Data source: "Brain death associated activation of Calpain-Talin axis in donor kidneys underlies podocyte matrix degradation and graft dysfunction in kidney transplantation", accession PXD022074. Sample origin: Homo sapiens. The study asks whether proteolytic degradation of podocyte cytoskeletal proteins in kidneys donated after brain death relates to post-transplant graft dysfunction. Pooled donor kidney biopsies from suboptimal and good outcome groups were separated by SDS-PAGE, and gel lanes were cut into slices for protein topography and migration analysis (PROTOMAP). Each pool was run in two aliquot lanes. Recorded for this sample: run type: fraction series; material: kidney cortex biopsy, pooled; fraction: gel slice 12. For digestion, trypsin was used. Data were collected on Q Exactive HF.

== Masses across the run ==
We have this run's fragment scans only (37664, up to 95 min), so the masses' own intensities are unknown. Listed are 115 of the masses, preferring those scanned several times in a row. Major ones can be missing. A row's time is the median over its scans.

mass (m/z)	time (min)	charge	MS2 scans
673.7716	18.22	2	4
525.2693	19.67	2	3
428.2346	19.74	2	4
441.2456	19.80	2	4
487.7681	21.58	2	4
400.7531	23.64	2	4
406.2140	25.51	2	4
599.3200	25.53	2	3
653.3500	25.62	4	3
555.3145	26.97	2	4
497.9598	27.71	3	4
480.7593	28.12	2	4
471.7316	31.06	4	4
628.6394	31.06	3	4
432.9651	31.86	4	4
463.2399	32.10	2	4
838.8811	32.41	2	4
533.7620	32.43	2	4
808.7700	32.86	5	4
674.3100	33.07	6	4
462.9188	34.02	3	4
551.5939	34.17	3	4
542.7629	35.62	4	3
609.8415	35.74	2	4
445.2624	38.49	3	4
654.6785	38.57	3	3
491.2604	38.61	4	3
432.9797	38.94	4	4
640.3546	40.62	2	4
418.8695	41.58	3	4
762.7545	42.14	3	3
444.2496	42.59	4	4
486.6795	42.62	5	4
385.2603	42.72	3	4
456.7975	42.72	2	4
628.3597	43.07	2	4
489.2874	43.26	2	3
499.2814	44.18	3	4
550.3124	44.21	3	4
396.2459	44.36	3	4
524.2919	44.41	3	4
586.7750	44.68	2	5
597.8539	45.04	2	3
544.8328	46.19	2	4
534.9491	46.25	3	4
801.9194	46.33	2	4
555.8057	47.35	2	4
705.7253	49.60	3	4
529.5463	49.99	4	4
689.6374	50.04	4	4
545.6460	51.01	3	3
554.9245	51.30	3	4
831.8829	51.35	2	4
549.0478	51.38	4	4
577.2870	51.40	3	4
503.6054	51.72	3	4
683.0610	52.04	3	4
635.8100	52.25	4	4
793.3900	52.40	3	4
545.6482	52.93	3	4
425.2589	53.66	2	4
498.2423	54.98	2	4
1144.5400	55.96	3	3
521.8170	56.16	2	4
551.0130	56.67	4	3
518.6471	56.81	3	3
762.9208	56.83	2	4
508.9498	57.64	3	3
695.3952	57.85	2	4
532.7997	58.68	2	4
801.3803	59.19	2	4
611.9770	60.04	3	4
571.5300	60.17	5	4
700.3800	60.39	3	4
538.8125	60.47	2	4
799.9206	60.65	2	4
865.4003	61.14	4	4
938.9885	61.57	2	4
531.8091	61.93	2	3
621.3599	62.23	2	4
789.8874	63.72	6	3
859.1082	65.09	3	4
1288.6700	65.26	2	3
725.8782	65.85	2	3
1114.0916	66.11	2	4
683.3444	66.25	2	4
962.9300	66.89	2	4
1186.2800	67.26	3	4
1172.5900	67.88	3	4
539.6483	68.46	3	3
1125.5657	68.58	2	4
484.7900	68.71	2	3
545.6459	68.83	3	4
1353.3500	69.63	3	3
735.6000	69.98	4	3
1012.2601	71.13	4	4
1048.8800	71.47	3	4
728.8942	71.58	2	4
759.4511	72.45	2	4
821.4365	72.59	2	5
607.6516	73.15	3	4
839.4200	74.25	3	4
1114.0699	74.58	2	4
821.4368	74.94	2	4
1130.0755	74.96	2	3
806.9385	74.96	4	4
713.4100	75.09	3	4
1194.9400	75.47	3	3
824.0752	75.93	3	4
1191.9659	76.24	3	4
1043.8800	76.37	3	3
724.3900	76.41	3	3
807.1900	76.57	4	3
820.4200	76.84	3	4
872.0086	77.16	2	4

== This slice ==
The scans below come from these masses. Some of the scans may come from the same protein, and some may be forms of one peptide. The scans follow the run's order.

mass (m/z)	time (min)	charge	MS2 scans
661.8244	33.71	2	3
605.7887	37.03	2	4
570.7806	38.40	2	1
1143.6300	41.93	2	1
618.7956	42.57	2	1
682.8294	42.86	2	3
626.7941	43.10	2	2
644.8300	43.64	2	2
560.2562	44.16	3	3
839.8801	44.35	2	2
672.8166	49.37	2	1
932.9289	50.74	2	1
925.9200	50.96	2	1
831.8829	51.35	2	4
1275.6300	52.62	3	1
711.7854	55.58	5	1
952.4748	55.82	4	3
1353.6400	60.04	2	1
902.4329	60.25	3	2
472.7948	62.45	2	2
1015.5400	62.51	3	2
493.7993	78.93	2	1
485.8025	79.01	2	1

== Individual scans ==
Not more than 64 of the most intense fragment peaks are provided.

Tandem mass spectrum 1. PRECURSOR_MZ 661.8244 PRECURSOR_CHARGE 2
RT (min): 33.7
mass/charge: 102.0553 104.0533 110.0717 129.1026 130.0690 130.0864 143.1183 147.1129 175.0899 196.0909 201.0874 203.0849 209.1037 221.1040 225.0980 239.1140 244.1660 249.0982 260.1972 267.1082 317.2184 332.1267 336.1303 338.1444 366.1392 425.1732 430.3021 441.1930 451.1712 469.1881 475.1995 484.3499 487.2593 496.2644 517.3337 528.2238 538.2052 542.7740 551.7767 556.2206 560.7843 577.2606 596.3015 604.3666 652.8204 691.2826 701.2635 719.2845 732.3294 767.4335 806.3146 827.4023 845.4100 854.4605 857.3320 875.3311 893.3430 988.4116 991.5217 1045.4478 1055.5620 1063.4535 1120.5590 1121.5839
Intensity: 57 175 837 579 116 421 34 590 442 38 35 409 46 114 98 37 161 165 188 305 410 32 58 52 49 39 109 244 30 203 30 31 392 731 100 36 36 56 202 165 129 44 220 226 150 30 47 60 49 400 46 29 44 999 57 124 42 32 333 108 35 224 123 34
Annotation: 147.1129 (y1); 260.1972 (y2); 317.2184 (y3); 430.3021 (y4); 517.3337 (y5); 604.3666 (y6); 767.4335 (y7); 854.4605 (y8); 991.5217 (y9); 496.2644 (y9 2+); 1120.5590 (y10); 560.7843 (y10 2+); 596.3015 (y11 2+); 203.0849 (b2); 332.1267 (b3); 469.1881 (b4); 556.2206 (b5); 719.2845 (b6); 806.3146 (b7); 893.3430 (b8); 1063.4535 (b10); 129.1026 (y1-H2O); 130.0864 (y1-NH3); 487.2593 (y9-H2O 2+); 551.7767 (y10-H2O 2+); 451.1712 (b4-H2O); 538.2052 (b5-H2O); 701.2635 (b6-H2O); 875.3311 (b8-H2O); 988.4116 (b9-H2O); 1045.4478 (b10-H2O); 175.0899 (a2); 441.1930 (a4); 528.2238 (a5); 691.2826 (a6); 652.8204 (parent-H2O 2+); 201.0874 (internal AE); 225.0980 (internal HS); 239.1140 (internal EH-CO); 249.0982 (internal EH-H2O); 267.1082 (internal EH); 338.1444 (internal AEH); 102.0553 (immonium E); 104.0533 (immonium M); 110.0717 (immonium H)
Best hit: MAEHSYSSLGLK (confidence 99%)

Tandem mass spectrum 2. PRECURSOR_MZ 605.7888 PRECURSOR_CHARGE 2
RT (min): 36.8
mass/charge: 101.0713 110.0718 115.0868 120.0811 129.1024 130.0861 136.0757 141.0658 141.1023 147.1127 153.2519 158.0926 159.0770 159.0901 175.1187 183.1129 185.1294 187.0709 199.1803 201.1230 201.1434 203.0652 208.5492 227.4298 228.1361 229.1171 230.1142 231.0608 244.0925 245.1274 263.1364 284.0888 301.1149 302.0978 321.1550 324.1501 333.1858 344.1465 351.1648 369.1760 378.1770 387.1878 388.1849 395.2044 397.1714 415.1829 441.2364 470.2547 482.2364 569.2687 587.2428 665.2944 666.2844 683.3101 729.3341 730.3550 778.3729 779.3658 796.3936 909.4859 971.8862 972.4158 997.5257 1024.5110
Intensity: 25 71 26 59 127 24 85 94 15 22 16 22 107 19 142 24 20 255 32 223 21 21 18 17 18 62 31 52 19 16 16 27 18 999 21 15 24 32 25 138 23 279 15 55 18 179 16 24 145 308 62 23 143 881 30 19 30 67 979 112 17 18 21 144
Annotation: 175.1187 (y1); 395.2044 (y3); 482.2364 (y4); 569.2687 (y5); 683.3101 (y6); 796.3936 (y7); 909.4859 (y8); 1024.5110 (y9); 187.0709 (b2); 302.0978 (b3); 415.1829 (b4); 729.3341 (b7); 158.0926 (y1-NH3); 321.1550 (y2-NH3); 378.1770 (y3-NH3); 665.2944 (y6-H2O); 666.2844 (y6-NH3); 779.3658 (y7-NH3); 284.0888 (b3-H2O); 397.1714 (b4-H2O); 159.0770 (a2); 387.1878 (a4); 201.1230 (internal DI-CO); 203.0652 (internal DD-CO); 228.1361 (internal IN); 229.1171 (internal DI); 231.0608 (internal DD); 344.1465 (internal DDI); 136.0757 (immonium Y)
Best hit: ADDIINSSGYR (confidence 99%)

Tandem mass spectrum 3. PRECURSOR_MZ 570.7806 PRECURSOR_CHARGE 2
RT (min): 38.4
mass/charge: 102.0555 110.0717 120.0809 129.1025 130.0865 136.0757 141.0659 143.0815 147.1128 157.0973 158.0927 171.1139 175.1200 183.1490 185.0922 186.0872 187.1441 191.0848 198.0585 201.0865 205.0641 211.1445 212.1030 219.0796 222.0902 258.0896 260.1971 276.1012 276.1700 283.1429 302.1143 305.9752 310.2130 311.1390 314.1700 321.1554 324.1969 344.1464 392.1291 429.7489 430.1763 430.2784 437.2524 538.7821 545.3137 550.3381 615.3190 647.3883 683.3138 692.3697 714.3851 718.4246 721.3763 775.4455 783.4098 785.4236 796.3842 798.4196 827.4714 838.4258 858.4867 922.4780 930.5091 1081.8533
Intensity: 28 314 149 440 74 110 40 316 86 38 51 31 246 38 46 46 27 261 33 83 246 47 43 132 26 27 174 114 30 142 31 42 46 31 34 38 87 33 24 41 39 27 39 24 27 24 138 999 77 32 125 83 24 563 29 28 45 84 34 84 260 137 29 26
Annotation: 175.1200 (y1); 437.2524 (y3); 550.3381 (y4); 647.3883 (y5); 324.1969 (y5 2+); 718.4246 (y6); 775.4455 (y7); 922.4780 (y8); 219.0796 (b2); 158.0927 (y1-NH3); 321.1554 (y2-NH3); 858.4867 (y8-CH4SO); 302.1143 (b3-CH4SO); 430.1763 (b5-CH4SO); 191.0848 (a2); 538.7821 (parent-CH4SO 2+); 183.1490 (internal PI-CO); 205.0641 (internal M[Oxidation]G); 211.1445 (internal PI); 276.1012 (internal M[Oxidation]GA); 310.2130 (internal PIV); 136.0757 (immonium Y)
Best hit: SMM[Oxidation]GAPIVYR (confidence 99%)

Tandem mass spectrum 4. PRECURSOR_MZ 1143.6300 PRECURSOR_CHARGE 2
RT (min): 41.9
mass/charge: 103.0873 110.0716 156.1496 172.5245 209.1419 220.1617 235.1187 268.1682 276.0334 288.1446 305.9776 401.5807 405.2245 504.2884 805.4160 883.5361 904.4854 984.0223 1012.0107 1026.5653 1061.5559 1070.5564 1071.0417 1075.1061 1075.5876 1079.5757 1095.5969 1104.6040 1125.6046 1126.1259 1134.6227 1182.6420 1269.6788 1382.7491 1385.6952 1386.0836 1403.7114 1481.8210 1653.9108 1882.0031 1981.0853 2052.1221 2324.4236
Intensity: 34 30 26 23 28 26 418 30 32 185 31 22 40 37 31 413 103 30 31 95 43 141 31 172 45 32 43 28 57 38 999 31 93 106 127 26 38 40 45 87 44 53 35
Annotation: 883.5361 (y8); 1095.5969 (y10); 1182.6420 (y11); 1269.6788 (y12); 1382.7491 (y13); 1481.8210 (y14); 1653.9108 (y16); 1882.0031 (y18); 1981.0853 (y19); 2052.1221 (y20); 1026.5653 (y20 2+); 1075.1061 (y21 2+); 235.1187 (b2); 405.2245 (b4); 504.2884 (b5); 805.4160 (b8); 904.4854 (b9); 1104.6040 (b11); 1403.7114 (b14); 1070.5564 (b21 2+); 288.1446 (b3-H2O); 1385.6952 (b14-H2O); 1061.5559 (b21-H2O 2+); 1134.6227 (parent-H2O 2+); 110.0716 (immonium H)
Best hit: HPAVVETAVISSPDPVRGEVVK (confidence 99%)

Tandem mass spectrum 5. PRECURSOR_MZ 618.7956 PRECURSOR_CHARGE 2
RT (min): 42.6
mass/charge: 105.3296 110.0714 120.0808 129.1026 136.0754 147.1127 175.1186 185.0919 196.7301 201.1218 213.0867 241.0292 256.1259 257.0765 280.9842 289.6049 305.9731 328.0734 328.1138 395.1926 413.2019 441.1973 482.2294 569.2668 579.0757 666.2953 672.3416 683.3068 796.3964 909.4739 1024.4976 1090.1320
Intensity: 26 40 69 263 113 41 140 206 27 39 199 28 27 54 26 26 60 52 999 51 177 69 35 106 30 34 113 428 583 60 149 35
Relative to scan 2, this peptide measures about 26.01 Da heavier. Shared peaks include scan 2's y1, y4, y5, y6, y7, y8 and y9. Shifted by that mass: scan 2's b2 to 213.0867, b3 to 328.1138, b4 to 441.1973.
Annotation: 175.1186 (y1); 482.2294 (y4); 569.2668 (y5); 683.3068 (y6); 796.3964 (y7); 909.4739 (y8); 1024.4976 (y9); 213.0867 (b2); 328.1138 (b3); 441.1973 (b4); 185.0919 (a2); 413.2019 (a4); 136.0754 (immonium Y)
Best hit: [Delta:H(2)C(2)]-ADDIINSSGYR (confidence 85%)

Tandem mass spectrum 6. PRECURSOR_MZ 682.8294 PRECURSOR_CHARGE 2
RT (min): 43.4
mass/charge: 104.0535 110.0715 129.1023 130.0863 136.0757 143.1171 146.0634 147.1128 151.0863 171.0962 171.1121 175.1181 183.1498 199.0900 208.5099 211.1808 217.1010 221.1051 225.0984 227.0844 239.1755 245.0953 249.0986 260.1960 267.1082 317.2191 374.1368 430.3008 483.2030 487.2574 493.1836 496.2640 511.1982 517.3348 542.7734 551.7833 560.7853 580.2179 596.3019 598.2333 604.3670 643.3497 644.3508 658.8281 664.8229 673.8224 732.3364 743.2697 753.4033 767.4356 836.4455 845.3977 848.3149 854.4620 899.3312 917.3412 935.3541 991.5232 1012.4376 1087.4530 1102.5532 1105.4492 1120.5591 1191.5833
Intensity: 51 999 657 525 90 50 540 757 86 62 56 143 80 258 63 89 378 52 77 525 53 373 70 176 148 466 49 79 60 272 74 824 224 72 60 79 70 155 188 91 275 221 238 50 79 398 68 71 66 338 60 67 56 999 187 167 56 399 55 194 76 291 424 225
Compared with scan 1, this peptide measures about 42.01 Da heavier. Shared peaks include that scan's y6, y7, y8, y9, y9 2+, y10, y10 2+ and y11 2+. Shifted by that mass: scan 1's b2 to 245.0953, b3 to 374.1368, b4 to 511.1982, b5 to 598.2333, b7 to 848.3149.
Annotation: 147.1128 (y1); 260.1960 (y2); 317.2191 (y3); 430.3008 (y4); 517.3348 (y5); 604.3670 (y6); 767.4356 (y7); 854.4620 (y8); 991.5232 (y9); 496.2640 (y9 2+); 1120.5591 (y10); 560.7853 (y10 2+); 1191.5833 (y11); 596.3019 (y11 2+); 245.0953 (b2); 374.1368 (b3); 511.1982 (b4); 598.2333 (b5); 848.3149 (b7); 935.3541 (b8); 1105.4492 (b10); 129.1023 (y1-H2O); 130.0863 (y1-NH3); 836.4455 (y8-H2O); 487.2574 (y9-H2O 2+); 1102.5532 (y10-H2O); 551.7833 (y10-H2O 2+); 227.0844 (b2-H2O); 493.1836 (b4-H2O); 580.2179 (b5-H2O); 743.2697 (b6-H2O); 917.3412 (b8-H2O); 1087.4530 (b10-H2O); 146.0634 (a1); 217.1010 (a2); 483.2030 (a4); 673.8224 (parent-H2O 2+); 143.1171 (internal LG-CO); 171.1121 (internal LG); 225.0984 (internal HS); 249.0986 (internal EH-H2O); 267.1082 (internal EH); 104.0535 (immonium M); 110.0715 (immonium H); 136.0757 (immonium Y)
Best hit: [Acetyl]-MAEHSYSSLGLK (confidence 90%)

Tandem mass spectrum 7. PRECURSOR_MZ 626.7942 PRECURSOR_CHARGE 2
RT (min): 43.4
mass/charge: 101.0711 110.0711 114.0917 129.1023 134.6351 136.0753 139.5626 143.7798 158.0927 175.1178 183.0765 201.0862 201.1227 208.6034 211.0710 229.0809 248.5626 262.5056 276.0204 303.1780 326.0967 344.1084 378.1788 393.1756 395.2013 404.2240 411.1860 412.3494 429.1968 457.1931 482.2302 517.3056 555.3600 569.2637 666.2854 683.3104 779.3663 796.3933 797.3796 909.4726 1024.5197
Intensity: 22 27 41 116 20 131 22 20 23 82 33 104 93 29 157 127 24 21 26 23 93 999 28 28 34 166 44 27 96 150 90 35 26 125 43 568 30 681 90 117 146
Relative to scan 2, the neutral mass is about 42.01 Da heavier. Recurring here: scan 2's y1, y3, y4, y5, y6, y7, y8 and y9. Shifted by that mass: scan 2's b2 to 229.0809, b3 to 344.1084, b4 to 457.1931.
Annotation: 175.1178 (y1); 395.2013 (y3); 482.2302 (y4); 569.2637 (y5); 683.3104 (y6); 796.3933 (y7); 909.4726 (y8); 1024.5197 (y9); 229.0809 (b2); 344.1084 (b3); 457.1931 (b4); 158.0927 (y1-NH3); 378.1788 (y3-NH3); 666.2854 (y6-NH3); 779.3663 (y7-NH3); 211.0710 (b2-H2O); 326.0967 (b3-H2O); 201.0862 (a2); 429.1968 (a4); 136.0753 (immonium Y)
Best hit: [Acetyl]-ADDIINSSGYR (confidence 85%)

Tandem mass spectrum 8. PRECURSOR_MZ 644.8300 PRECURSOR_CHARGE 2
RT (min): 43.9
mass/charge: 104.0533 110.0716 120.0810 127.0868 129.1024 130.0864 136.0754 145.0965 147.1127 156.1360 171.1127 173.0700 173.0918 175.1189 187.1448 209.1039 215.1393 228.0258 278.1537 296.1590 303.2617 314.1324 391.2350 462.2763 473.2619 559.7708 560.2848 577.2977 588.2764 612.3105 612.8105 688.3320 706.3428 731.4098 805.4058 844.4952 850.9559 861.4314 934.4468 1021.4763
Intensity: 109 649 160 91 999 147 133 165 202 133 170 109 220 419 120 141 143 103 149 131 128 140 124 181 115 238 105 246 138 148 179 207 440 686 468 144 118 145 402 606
Annotation: 147.1127 (y1); 278.1537 (y2); 391.2350 (y3); 462.2763 (y4); 577.2977 (y5); 706.3428 (y6); 805.4058 (y7); 934.4468 (y8); 1021.4763 (y9); 559.7708 (y10 2+); 588.2764 (y11 2+); 171.1127 (b2); 129.1024 (y1-H2O); 130.0864 (y1-NH3); 560.2848 (y5-NH3); 688.3320 (y6-H2O); 314.1324 (internal PSE); 104.0533 (immonium M)
Best hit: IGPSEVEN[Deamidated]ALMK (confidence 99%)

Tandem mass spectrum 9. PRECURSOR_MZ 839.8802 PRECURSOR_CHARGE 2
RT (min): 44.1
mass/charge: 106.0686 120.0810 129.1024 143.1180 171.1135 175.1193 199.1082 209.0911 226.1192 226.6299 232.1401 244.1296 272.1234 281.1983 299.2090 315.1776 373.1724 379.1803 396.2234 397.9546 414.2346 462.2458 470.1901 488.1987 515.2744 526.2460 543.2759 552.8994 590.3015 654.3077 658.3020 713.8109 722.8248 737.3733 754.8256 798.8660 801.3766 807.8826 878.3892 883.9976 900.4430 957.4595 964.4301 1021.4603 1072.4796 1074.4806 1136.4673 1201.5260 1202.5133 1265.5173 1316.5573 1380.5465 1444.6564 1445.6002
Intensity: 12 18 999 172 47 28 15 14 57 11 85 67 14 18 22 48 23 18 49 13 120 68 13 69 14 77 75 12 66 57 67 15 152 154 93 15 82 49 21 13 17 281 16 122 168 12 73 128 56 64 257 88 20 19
Annotation: 175.1193 (y1); 232.1401 (y2); 379.1803 (y3); 526.2460 (y4); 654.3077 (y5); 801.3766 (y6); 964.4301 (y7); 1021.4603 (y8); 1136.4673 (y9); 1265.5173 (y10); 1380.5465 (y11); 754.8256 (y12 2+); 171.1135 (b2); 299.2090 (b3); 414.2346 (b4); 543.2759 (b5); 658.3020 (b6); 878.3892 (b8); 315.1776 (y3-CH4SO); 462.2458 (y4-CH4SO); 590.3015 (y5-CH4SO); 737.3733 (y6-CH4SO); 957.4595 (y8-CH4SO); 1072.4796 (y9-CH4SO); 1201.5260 (y10-CH4SO); 1316.5573 (y11-CH4SO); 1444.6564 (y12-CH4SO); 722.8248 (y12-CH4SO 2+); 281.1983 (b3-H2O); 396.2234 (b4-H2O); 143.1180 (a2); 807.8826 (parent-CH4SO 2+); 373.1724 (internal KDE); 488.1987 (internal KDED); 120.0810 (immonium F)
Best hit: GIKDEDGYFQFM[Oxidation]GR (confidence 99%)

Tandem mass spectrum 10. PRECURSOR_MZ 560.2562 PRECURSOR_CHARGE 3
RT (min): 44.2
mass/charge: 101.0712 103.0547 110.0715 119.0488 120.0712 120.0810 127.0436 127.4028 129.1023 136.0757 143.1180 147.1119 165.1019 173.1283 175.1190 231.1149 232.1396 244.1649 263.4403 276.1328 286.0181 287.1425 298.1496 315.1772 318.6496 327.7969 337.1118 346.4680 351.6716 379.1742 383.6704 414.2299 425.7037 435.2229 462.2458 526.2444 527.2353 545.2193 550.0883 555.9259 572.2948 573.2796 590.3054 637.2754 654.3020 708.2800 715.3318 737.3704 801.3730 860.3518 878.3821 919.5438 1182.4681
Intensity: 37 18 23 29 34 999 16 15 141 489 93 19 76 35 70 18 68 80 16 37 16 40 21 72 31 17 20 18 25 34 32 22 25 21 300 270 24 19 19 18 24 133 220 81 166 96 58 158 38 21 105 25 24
Same neutral mass as scan 9, in a different charge state and at about the same time. The peaks in common include scan 9's b4, b8, y1, y2, y3, y4, y5 and y6.
Annotation: 175.1190 (y1); 232.1396 (y2); 379.1742 (y3); 526.2444 (y4); 654.3020 (y5); 801.3730 (y6); 414.2299 (b4); 715.3318 (b7); 878.3821 (b8); 315.1772 (y3-CH4SO); 462.2458 (y4-CH4SO); 590.3054 (y5-CH4SO); 637.2754 (y5-NH3); 737.3704 (y6-CH4SO); 143.1180 (a2); 276.1328 (internal FQ); 101.0712 (immonium Q); 120.0810 (immonium F); 136.0757 (immonium Y)
Best hit: GIKDEDGYFQFM[Oxidation]GR (confidence 99%)

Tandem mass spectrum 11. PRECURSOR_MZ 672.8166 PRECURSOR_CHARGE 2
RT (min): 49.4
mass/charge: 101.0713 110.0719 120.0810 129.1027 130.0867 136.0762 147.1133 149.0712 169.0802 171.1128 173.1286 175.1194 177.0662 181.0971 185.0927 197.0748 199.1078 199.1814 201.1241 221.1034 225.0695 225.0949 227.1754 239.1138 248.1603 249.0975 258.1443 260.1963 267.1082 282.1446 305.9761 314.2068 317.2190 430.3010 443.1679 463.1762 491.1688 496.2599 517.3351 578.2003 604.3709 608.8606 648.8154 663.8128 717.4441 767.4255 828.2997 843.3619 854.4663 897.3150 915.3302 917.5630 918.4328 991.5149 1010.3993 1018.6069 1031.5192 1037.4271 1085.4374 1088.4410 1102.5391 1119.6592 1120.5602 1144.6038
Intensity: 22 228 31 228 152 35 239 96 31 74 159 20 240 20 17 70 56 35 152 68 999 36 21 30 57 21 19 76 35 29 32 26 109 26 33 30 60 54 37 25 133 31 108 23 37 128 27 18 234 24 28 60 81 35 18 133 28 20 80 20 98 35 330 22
Annotation: none
Best hit: no peptide assigned

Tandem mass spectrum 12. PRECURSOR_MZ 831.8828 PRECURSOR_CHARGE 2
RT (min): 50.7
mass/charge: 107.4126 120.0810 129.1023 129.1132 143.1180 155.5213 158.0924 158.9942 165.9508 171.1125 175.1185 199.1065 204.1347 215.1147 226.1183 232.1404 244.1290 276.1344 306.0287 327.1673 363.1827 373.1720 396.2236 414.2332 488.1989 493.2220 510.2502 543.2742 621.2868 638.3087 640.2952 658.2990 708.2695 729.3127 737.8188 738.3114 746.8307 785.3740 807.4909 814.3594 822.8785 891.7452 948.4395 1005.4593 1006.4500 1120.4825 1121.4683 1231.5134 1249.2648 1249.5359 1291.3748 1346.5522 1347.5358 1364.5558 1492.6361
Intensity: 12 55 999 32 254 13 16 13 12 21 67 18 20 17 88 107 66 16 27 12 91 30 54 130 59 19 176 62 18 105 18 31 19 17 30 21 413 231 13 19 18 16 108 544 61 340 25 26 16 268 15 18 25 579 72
Against scan 9, this peptide measures about 15.99 Da lighter. The peaks in common include that scan's b2, b4, b5, b6, y1 and y2. Shifted by that mass: that scan's y3 to 363.1827, y4 to 510.2502, y5 to 638.3087, y6 to 785.3740, y7 to 948.4395.
Annotation: 175.1185 (y1); 232.1404 (y2); 363.1827 (y3); 510.2502 (y4); 638.3087 (y5); 785.3740 (y6); 948.4395 (y7); 1005.4593 (y8); 1120.4825 (y9); 1249.5359 (y10); 1364.5558 (y11); 1492.6361 (y12); 746.8307 (y12 2+); 171.1125 (b2); 414.2332 (b4); 543.2742 (b5); 658.2990 (b6); 158.0924 (y1-NH3); 215.1147 (y2-NH3); 493.2220 (y4-NH3); 621.2868 (y5-NH3); 1231.5134 (y10-H2O); 1346.5522 (y11-H2O); 1347.5358 (y11-NH3); 737.8188 (y12-H2O 2+); 738.3114 (y12-NH3 2+); 396.2236 (b4-H2O); 640.2952 (b6-H2O); 143.1180 (a2); 822.8785 (parent-H2O 2+); 244.1290 (internal KD); 276.1344 (internal FQ); 373.1720 (internal KDE); 488.1989 (internal KDED); 120.0810 (immonium F); 129.1132 (immonium R)
Best hit: GIKDEDGYFQFMGR (confidence 99%)

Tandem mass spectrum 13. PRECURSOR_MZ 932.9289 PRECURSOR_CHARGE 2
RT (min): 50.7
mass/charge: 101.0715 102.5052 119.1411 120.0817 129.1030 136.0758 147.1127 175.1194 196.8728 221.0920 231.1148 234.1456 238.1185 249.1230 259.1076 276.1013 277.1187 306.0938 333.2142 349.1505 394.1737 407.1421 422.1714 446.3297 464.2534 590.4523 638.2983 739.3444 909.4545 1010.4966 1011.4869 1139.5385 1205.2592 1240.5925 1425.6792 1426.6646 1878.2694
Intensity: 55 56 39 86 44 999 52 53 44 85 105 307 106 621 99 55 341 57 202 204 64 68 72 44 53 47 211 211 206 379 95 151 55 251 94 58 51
Annotation: 147.1127 (y1); 234.1456 (y2); 333.2142 (y3); 464.2534 (y4); 638.2983 (y5); 739.3444 (y6); 909.4545 (y8); 1010.4966 (y9); 1139.5385 (y10); 1240.5925 (y11); 1425.6792 (y13); 277.1187 (b2); 129.1030 (y1-H2O); 259.1076 (b2-H2O); 422.1714 (b3-H2O); 249.1230 (a2); 221.0920 (internal YG); 231.1148 (internal MV); 276.1013 (internal TC[Propionamide]); 306.0938 (internal C[Propionamide]M); 349.1505 (internal YGQ); 407.1421 (internal TC[Propionamide]M); 101.0715 (immonium Q); 120.0817 (immonium F); 136.0758 (immonium Y)
Best hit: EFYGQTETGLTC[Propionamide]MVSK (confidence 90%)

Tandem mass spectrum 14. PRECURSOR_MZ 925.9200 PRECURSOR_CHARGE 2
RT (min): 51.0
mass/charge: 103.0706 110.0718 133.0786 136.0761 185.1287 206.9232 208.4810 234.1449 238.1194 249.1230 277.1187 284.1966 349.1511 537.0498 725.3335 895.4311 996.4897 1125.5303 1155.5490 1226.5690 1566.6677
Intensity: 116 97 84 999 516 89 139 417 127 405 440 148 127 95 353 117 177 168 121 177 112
Compared with scan 13, this peptide measures about 14.02 Da lighter. Shared peaks include that scan's b2 and y2. Shifted by that mass: scan 13's y6 to 725.3335, y8 to 895.4311, y9 to 996.4897, y10 to 1125.5303, y11 to 1226.5690.
Annotation: 234.1449 (y2); 725.3335 (y6); 895.4311 (y8); 996.4897 (y9); 1125.5303 (y10); 1226.5690 (y11); 277.1187 (b2); 249.1230 (a2); 349.1511 (internal YGQ); 136.0761 (immonium Y)
Best hit: EFYGQTETGLTC[Carbamidomethyl]MVSK (confidence 90%)

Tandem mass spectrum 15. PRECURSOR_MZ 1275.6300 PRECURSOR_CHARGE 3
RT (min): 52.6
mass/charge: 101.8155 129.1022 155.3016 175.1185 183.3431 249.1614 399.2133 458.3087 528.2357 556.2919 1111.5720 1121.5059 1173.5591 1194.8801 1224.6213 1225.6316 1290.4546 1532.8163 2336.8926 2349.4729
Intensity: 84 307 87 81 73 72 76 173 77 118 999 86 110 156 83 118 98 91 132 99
Annotation: 175.1185 (y1); 458.3087 (y4); 1111.5720 (y11); 556.2919 (y11 2+)
Best hit: IKPGYM[Oxidation]GTAASC[Carbamidomethyl]YDVQVIDDKGNVLPPGTEGDIGIR at M+2 (confidence 40%); or IKP[Oxidation]GYMGTAASC[Carbamidomethyl]YDVQVIDDKGNVLPPGTEGDIGIR at M+2 (confidence 10%); or IKPGYM[Oxidation]GTAASC[Carbamidomethyl]YDVQVIDDKGN[Deamidated]VLPPGTEGDIGIR at M+1 (confidence 5%)

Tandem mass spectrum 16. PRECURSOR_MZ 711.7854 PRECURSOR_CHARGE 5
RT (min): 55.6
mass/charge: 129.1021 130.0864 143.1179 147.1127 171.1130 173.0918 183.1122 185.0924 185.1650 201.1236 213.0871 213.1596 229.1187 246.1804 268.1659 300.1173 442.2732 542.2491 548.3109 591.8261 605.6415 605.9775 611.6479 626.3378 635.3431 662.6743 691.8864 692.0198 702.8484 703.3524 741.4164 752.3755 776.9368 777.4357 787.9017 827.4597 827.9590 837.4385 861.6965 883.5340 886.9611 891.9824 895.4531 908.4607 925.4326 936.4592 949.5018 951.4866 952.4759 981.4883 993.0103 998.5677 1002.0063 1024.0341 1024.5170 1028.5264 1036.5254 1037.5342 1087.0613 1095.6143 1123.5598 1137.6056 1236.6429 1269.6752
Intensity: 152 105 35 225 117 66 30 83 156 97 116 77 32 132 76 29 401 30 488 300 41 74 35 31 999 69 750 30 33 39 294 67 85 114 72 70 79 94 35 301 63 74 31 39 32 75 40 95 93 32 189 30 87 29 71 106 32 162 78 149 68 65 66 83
Annotation: 147.1127 (y1); 246.1804 (y2); 883.5340 (y8); 442.2732 (y8 2+); 998.5677 (y9); 1095.6143 (y10); 548.3109 (y10 2+); 591.8261 (y11 2+); 635.3431 (y12 2+); 691.8864 (y13 2+); 741.4164 (y14 2+); 776.9368 (y15 2+); 827.4597 (y16 2+); 891.9824 (y17 2+); 171.1130 (b2); 268.1659 (b3); 752.3755 (b14 2+); 787.9017 (b15 2+); 837.4385 (b16 2+); 886.9611 (b17 2+); 951.4866 (b18 2+); 1002.0063 (b19 2+); 1037.5342 (b20 2+); 692.0198 (b20 3+); 1087.0613 (b21 2+); 129.1021 (y1-H2O); 130.0864 (y1-NH3); 626.3378 (y12-H2O 2+); 1123.5598 (b11-H2O); 993.0103 (b19-H2O 2+); 1028.5264 (b20-H2O 2+); 143.1179 (a2); 173.0918 (internal TA); 183.1122 (internal IS-H2O); 185.0924 (internal PS); 185.1650 (internal VI-CO); 201.1236 (internal IS); 213.0871 (internal PD); 213.1596 (internal VI); 229.1187 (internal EV); 300.1173 (internal SPD); 777.4357 (y15 2+ iso1); 827.9590 (y16 2+ iso1)
Best hit: IGPSEVENALMKHPAVVETAVISSPDPVRGEVVK (confidence 99%)

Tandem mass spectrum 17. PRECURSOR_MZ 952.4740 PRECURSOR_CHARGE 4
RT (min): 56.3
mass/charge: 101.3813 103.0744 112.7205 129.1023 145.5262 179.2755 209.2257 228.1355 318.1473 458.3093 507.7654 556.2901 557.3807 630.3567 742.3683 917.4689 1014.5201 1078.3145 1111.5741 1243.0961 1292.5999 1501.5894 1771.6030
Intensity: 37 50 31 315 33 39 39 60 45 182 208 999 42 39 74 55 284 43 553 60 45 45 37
Annotation: 458.3093 (y4); 630.3567 (y6); 917.4689 (y9); 1014.5201 (y10); 507.7654 (y10 2+); 1111.5741 (y11); 556.2901 (y11 2+); 742.3683 (y7-NH3); 228.1355 (internal VQ); 318.1473 (internal PGY)
Best hit: IKPGYMGTAASC[Carbamidomethyl]YDVQVIDDKGNVLPPGTEGDIGIR (confidence 60%)

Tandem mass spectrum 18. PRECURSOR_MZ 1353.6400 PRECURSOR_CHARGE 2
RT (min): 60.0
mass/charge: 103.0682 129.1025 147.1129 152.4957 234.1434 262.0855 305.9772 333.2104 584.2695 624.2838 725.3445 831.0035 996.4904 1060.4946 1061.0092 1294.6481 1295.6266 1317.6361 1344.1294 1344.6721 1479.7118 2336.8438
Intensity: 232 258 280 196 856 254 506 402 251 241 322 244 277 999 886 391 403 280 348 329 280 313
Annotation: 147.1129 (y1); 234.1434 (y2); 333.2104 (y3); 624.2838 (y5); 725.3445 (y6); 996.4904 (y9); 1060.4946 (y18 2+); 1317.6361 (y23 2+); 1294.6481 (b11); 1479.7118 (b13); 129.1025 (y1-H2O); 1344.1294 (parent-H2O 2+); 262.0855 (internal TC[Carbamidomethyl])
Best hit: AQTGLDIREFYGQTETGLTC[Carbamidomethyl]MVSK at M+1 (confidence 80%)

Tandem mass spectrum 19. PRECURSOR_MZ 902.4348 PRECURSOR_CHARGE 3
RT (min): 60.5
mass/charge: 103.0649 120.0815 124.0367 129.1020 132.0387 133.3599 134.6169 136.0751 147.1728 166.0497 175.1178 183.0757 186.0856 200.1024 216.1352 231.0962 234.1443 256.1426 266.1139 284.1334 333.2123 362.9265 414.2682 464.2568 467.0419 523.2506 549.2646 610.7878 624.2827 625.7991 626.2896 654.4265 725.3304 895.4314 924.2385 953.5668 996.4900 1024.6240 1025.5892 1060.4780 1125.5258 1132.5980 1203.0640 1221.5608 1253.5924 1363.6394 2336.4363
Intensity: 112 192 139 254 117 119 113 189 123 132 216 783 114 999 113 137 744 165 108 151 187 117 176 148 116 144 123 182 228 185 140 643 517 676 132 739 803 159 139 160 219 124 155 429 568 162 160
Relative to scan 14, this peptide measures about 854.46 Da heavier. Recurring here: that scan's y2, y6, y8, y9 and y10.
Annotation: 234.1443 (y2); 333.2123 (y3); 464.2568 (y4); 624.2827 (y5); 725.3304 (y6); 895.4314 (y8); 996.4900 (y9); 1125.5258 (y10); 1203.0640 (y21 2+); 1253.5924 (y22 2+); 200.1024 (b2); 129.1020 (y1-H2O); 216.1352 (y2-H2O); 183.0757 (b2-NH3); 186.0856 (internal GQ); 231.0962 (internal TE); 120.0815 (immonium F); 136.0751 (immonium Y)
Best hit: AQTGLDIREFYGQTETGLTC[Carbamidomethyl]MVSK (confidence 90%)

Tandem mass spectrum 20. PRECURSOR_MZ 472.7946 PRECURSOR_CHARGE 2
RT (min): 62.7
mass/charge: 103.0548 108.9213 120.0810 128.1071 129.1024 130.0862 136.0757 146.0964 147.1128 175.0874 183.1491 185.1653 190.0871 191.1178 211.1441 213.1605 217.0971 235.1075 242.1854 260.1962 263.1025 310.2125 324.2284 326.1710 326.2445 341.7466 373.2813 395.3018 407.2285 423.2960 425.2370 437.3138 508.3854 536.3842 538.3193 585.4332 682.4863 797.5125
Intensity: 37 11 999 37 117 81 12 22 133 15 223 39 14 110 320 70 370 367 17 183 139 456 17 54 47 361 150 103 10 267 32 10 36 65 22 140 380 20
Annotation: 147.1128 (y1); 260.1962 (y2); 373.2813 (y3); 585.4332 (y5); 682.4863 (y6); 341.7466 (y6 2+); 797.5125 (y7); 263.1025 (b2); 129.1024 (y1-H2O); 130.0862 (y1-NH3); 242.1854 (y2-H2O); 235.1075 (a2); 183.1491 (internal PL-CO); 185.1653 (internal LV-CO); 211.1441 (internal PL); 213.1605 (internal LV); 310.2125 (internal PLV); 326.1710 (internal DPL); 326.2445 (internal LVI); 423.2960 (internal PLVI); 425.2370 (internal DPLV); 536.3842 (internal PLVIL); 120.0810 (immonium F)
Best hit: FDPLVILK (confidence 99%)

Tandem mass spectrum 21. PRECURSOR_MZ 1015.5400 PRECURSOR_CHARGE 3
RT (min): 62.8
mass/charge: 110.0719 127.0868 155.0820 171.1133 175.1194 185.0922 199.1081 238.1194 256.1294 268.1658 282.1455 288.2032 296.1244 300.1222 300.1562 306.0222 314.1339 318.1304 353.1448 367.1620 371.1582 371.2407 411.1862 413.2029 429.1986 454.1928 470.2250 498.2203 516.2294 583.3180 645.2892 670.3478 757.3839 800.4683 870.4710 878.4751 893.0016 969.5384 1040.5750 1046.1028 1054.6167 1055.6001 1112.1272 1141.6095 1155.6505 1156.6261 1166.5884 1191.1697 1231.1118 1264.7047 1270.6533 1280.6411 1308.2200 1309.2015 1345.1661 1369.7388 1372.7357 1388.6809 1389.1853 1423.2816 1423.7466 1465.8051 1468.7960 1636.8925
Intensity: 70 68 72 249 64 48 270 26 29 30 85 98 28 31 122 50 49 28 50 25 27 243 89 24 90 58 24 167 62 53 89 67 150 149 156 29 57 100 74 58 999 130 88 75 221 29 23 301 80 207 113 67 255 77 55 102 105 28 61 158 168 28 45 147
Annotation: 175.1194 (y1); 371.2407 (y3); 670.3478 (y6); 757.3839 (y7); 870.4710 (y8); 969.5384 (y9); 1040.5750 (y10); 1141.6095 (y11); 1270.6533 (y12); 1369.7388 (y13); 1468.7960 (y14); 1636.8925 (y16); 171.1133 (b2); 268.1658 (b3); 296.1244 (internal PSE-H2O); 300.1222 (internal SPD); 314.1339 (internal PSE); 371.1582 (internal GPSE); 413.2029 (internal PSEV); 110.0719 (immonium H)
Best hit: IGPSEVENALMKHPAVVETAVISSPDPVR at M+2 (confidence 95%)

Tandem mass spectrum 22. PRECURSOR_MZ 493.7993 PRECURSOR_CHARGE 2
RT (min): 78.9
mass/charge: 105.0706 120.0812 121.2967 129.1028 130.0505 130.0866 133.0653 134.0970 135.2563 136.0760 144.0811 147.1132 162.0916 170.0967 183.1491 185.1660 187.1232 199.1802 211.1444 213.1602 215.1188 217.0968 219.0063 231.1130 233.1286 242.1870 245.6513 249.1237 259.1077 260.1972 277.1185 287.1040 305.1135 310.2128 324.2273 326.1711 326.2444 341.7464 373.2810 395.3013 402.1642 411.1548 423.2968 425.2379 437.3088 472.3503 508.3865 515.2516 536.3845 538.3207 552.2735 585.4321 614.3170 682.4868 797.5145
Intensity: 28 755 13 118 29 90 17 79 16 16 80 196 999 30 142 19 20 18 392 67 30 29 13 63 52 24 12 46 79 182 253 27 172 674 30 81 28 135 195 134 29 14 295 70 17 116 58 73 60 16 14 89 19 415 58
Compared with scan 20, this peptide measures about 42.01 Da heavier. Recurring here: that scan's y1, y2, y3, y5, y6, y6 2+ and y7. Shifted by that mass: that scan's b2 to 305.1135.
Annotation: 147.1132 (y1); 260.1972 (y2); 373.2810 (y3); 472.3503 (y4); 585.4321 (y5); 682.4868 (y6); 341.7464 (y6 2+); 797.5145 (y7); 305.1135 (b2); 402.1642 (b3); 515.2516 (b4); 614.3170 (b5); 129.1028 (y1-H2O); 130.0866 (y1-NH3); 242.1870 (y2-H2O); 287.1040 (b2-H2O); 162.0916 (a1); 277.1185 (a2); 183.1491 (internal PL-CO); 185.1660 (internal LV-CO); 211.1444 (internal PL); 213.1602 (internal LV); 310.2128 (internal PLV); 326.1711 (internal DPL); 326.2444 (internal LVI); 423.2968 (internal PLVI); 425.2379 (internal DPLV); 536.3845 (internal PLVIL); 120.0812 (immonium F)
Best hit: [Acetyl]-FDPLVILK (confidence 85%)

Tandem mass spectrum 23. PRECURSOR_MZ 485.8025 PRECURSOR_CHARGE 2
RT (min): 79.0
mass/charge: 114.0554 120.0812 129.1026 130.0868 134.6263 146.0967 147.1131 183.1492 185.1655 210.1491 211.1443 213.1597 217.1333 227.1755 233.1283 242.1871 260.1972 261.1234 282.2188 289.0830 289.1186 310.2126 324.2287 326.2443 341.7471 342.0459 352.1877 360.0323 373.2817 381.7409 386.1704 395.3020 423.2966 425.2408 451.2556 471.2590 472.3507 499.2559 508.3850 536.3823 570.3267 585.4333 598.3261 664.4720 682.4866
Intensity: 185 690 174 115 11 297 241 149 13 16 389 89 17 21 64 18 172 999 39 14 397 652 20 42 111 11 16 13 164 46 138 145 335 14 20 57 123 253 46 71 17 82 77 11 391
Relative to scan 20, the neutral mass is about 26.02 Da heavier. Recurring here: scan 20's y1, y2, y3, y5, y6 and y6 2+. Moved by the same mass: scan 20's b2 to 289.1186.
Annotation: 147.1131 (y1); 260.1972 (y2); 373.2817 (y3); 472.3507 (y4); 585.4333 (y5); 682.4866 (y6); 341.7471 (y6 2+); 289.1186 (b2); 386.1704 (b3); 499.2559 (b4); 598.3261 (b5); 129.1026 (y1-H2O); 130.0868 (y1-NH3); 242.1871 (y2-H2O); 146.0967 (a1); 261.1234 (a2); 471.2590 (a4); 570.3267 (a5); 183.1492 (internal PL-CO); 185.1655 (internal LV-CO); 211.1443 (internal PL); 213.1597 (internal LV); 227.1755 (internal IL); 310.2126 (internal PLV); 326.2443 (internal LVI); 423.2966 (internal PLVI); 425.2408 (internal DPLV); 536.3823 (internal PLVIL); 120.0812 (immonium F)
Best hit: [Delta:H(2)C(2)]-FDPLVILK (confidence 90%)

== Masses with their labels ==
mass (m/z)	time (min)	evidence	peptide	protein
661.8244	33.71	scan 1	MAEHSYSSLGLK	ACSM2B (or a close relative)
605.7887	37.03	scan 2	ADDIINSSGYR	ACSM2B
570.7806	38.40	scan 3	SMM[Oxidation]GAPIVYR	ACSM2B (or a close relative)
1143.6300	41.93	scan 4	HPAVVETAVISSPDPVRGEVVK	ACSM2B (or a close relative)
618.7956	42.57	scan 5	[Delta:H(2)C(2)]-ADDIINSSGYR	ACSM2B
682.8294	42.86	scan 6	[Acetyl]-MAEHSYSSLGLK	ACSM2B (or a close relative)
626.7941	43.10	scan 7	[Acetyl]-ADDIINSSGYR	ACSM2B
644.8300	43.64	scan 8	IGPSEVEN[Deamidated]ALMK	ACSM2B
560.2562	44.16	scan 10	GIKDEDGYFQFM[Oxidation]GR	ACSM2B (or a close relative)
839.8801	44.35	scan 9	GIKDEDGYFQFM[Oxidation]GR	ACSM2B (or a close relative)
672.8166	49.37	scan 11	unassigned	-
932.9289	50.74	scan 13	EFYGQTETGLTC[Propionamide]MVSK	ACSM2B
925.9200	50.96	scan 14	EFYGQTETGLTC[Carbamidomethyl]MVSK	ACSM2B
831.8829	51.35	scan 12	GIKDEDGYFQFMGR	ACSM2B (or a close relative)
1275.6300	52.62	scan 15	IKPGYM[Oxidation]GTAASC[Carbamidomethyl]YDVQVIDDKGNVLPPGTEGDIGIR at M+2 (only a guess)	ACSM2B, if the peptide is right
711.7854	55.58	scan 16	IGPSEVENALMKHPAVVETAVISSPDPVRGEVVK	ACSM2B
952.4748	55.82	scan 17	IKPGYMGTAASC[Carbamidomethyl]YDVQVIDDKGNVLPPGTEGDIGIR (uncertain)	ACSM2B, if the peptide is right
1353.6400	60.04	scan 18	AQTGLDIREFYGQTETGLTC[Carbamidomethyl]MVSK at M+1 (uncertain)	ACSM2B, if the peptide is right
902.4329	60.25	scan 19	AQTGLDIREFYGQTETGLTC[Carbamidomethyl]MVSK	ACSM2B
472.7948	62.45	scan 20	FDPLVILK	ACSM2B (or a close relative)
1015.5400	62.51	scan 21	IGPSEVENALMKHPAVVETAVISSPDPVR at M+2	ACSM2B
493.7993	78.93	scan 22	[Acetyl]-FDPLVILK	ACSM2B (or a close relative)
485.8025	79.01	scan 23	[Delta:H(2)C(2)]-FDPLVILK	ACSM2B (or a close relative)

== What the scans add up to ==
- Scans 1, 2, 3, 4, 5, 6, 7, 8, 9, 10, 12, 13, 14, 16, 19, 20, 21, 22 and 23: 11 peptides of Acyl-coenzyme A synthetase ACSM2B, mitochondrial (ACSM2B, Q68CK6). These scans cover residues 230-241, 291-298, 307-316, 351-374 and 448-506 of its 577 residues. 5 of the peptides could also come from a close relative. Scans 15, 17 and 18 may belong here too.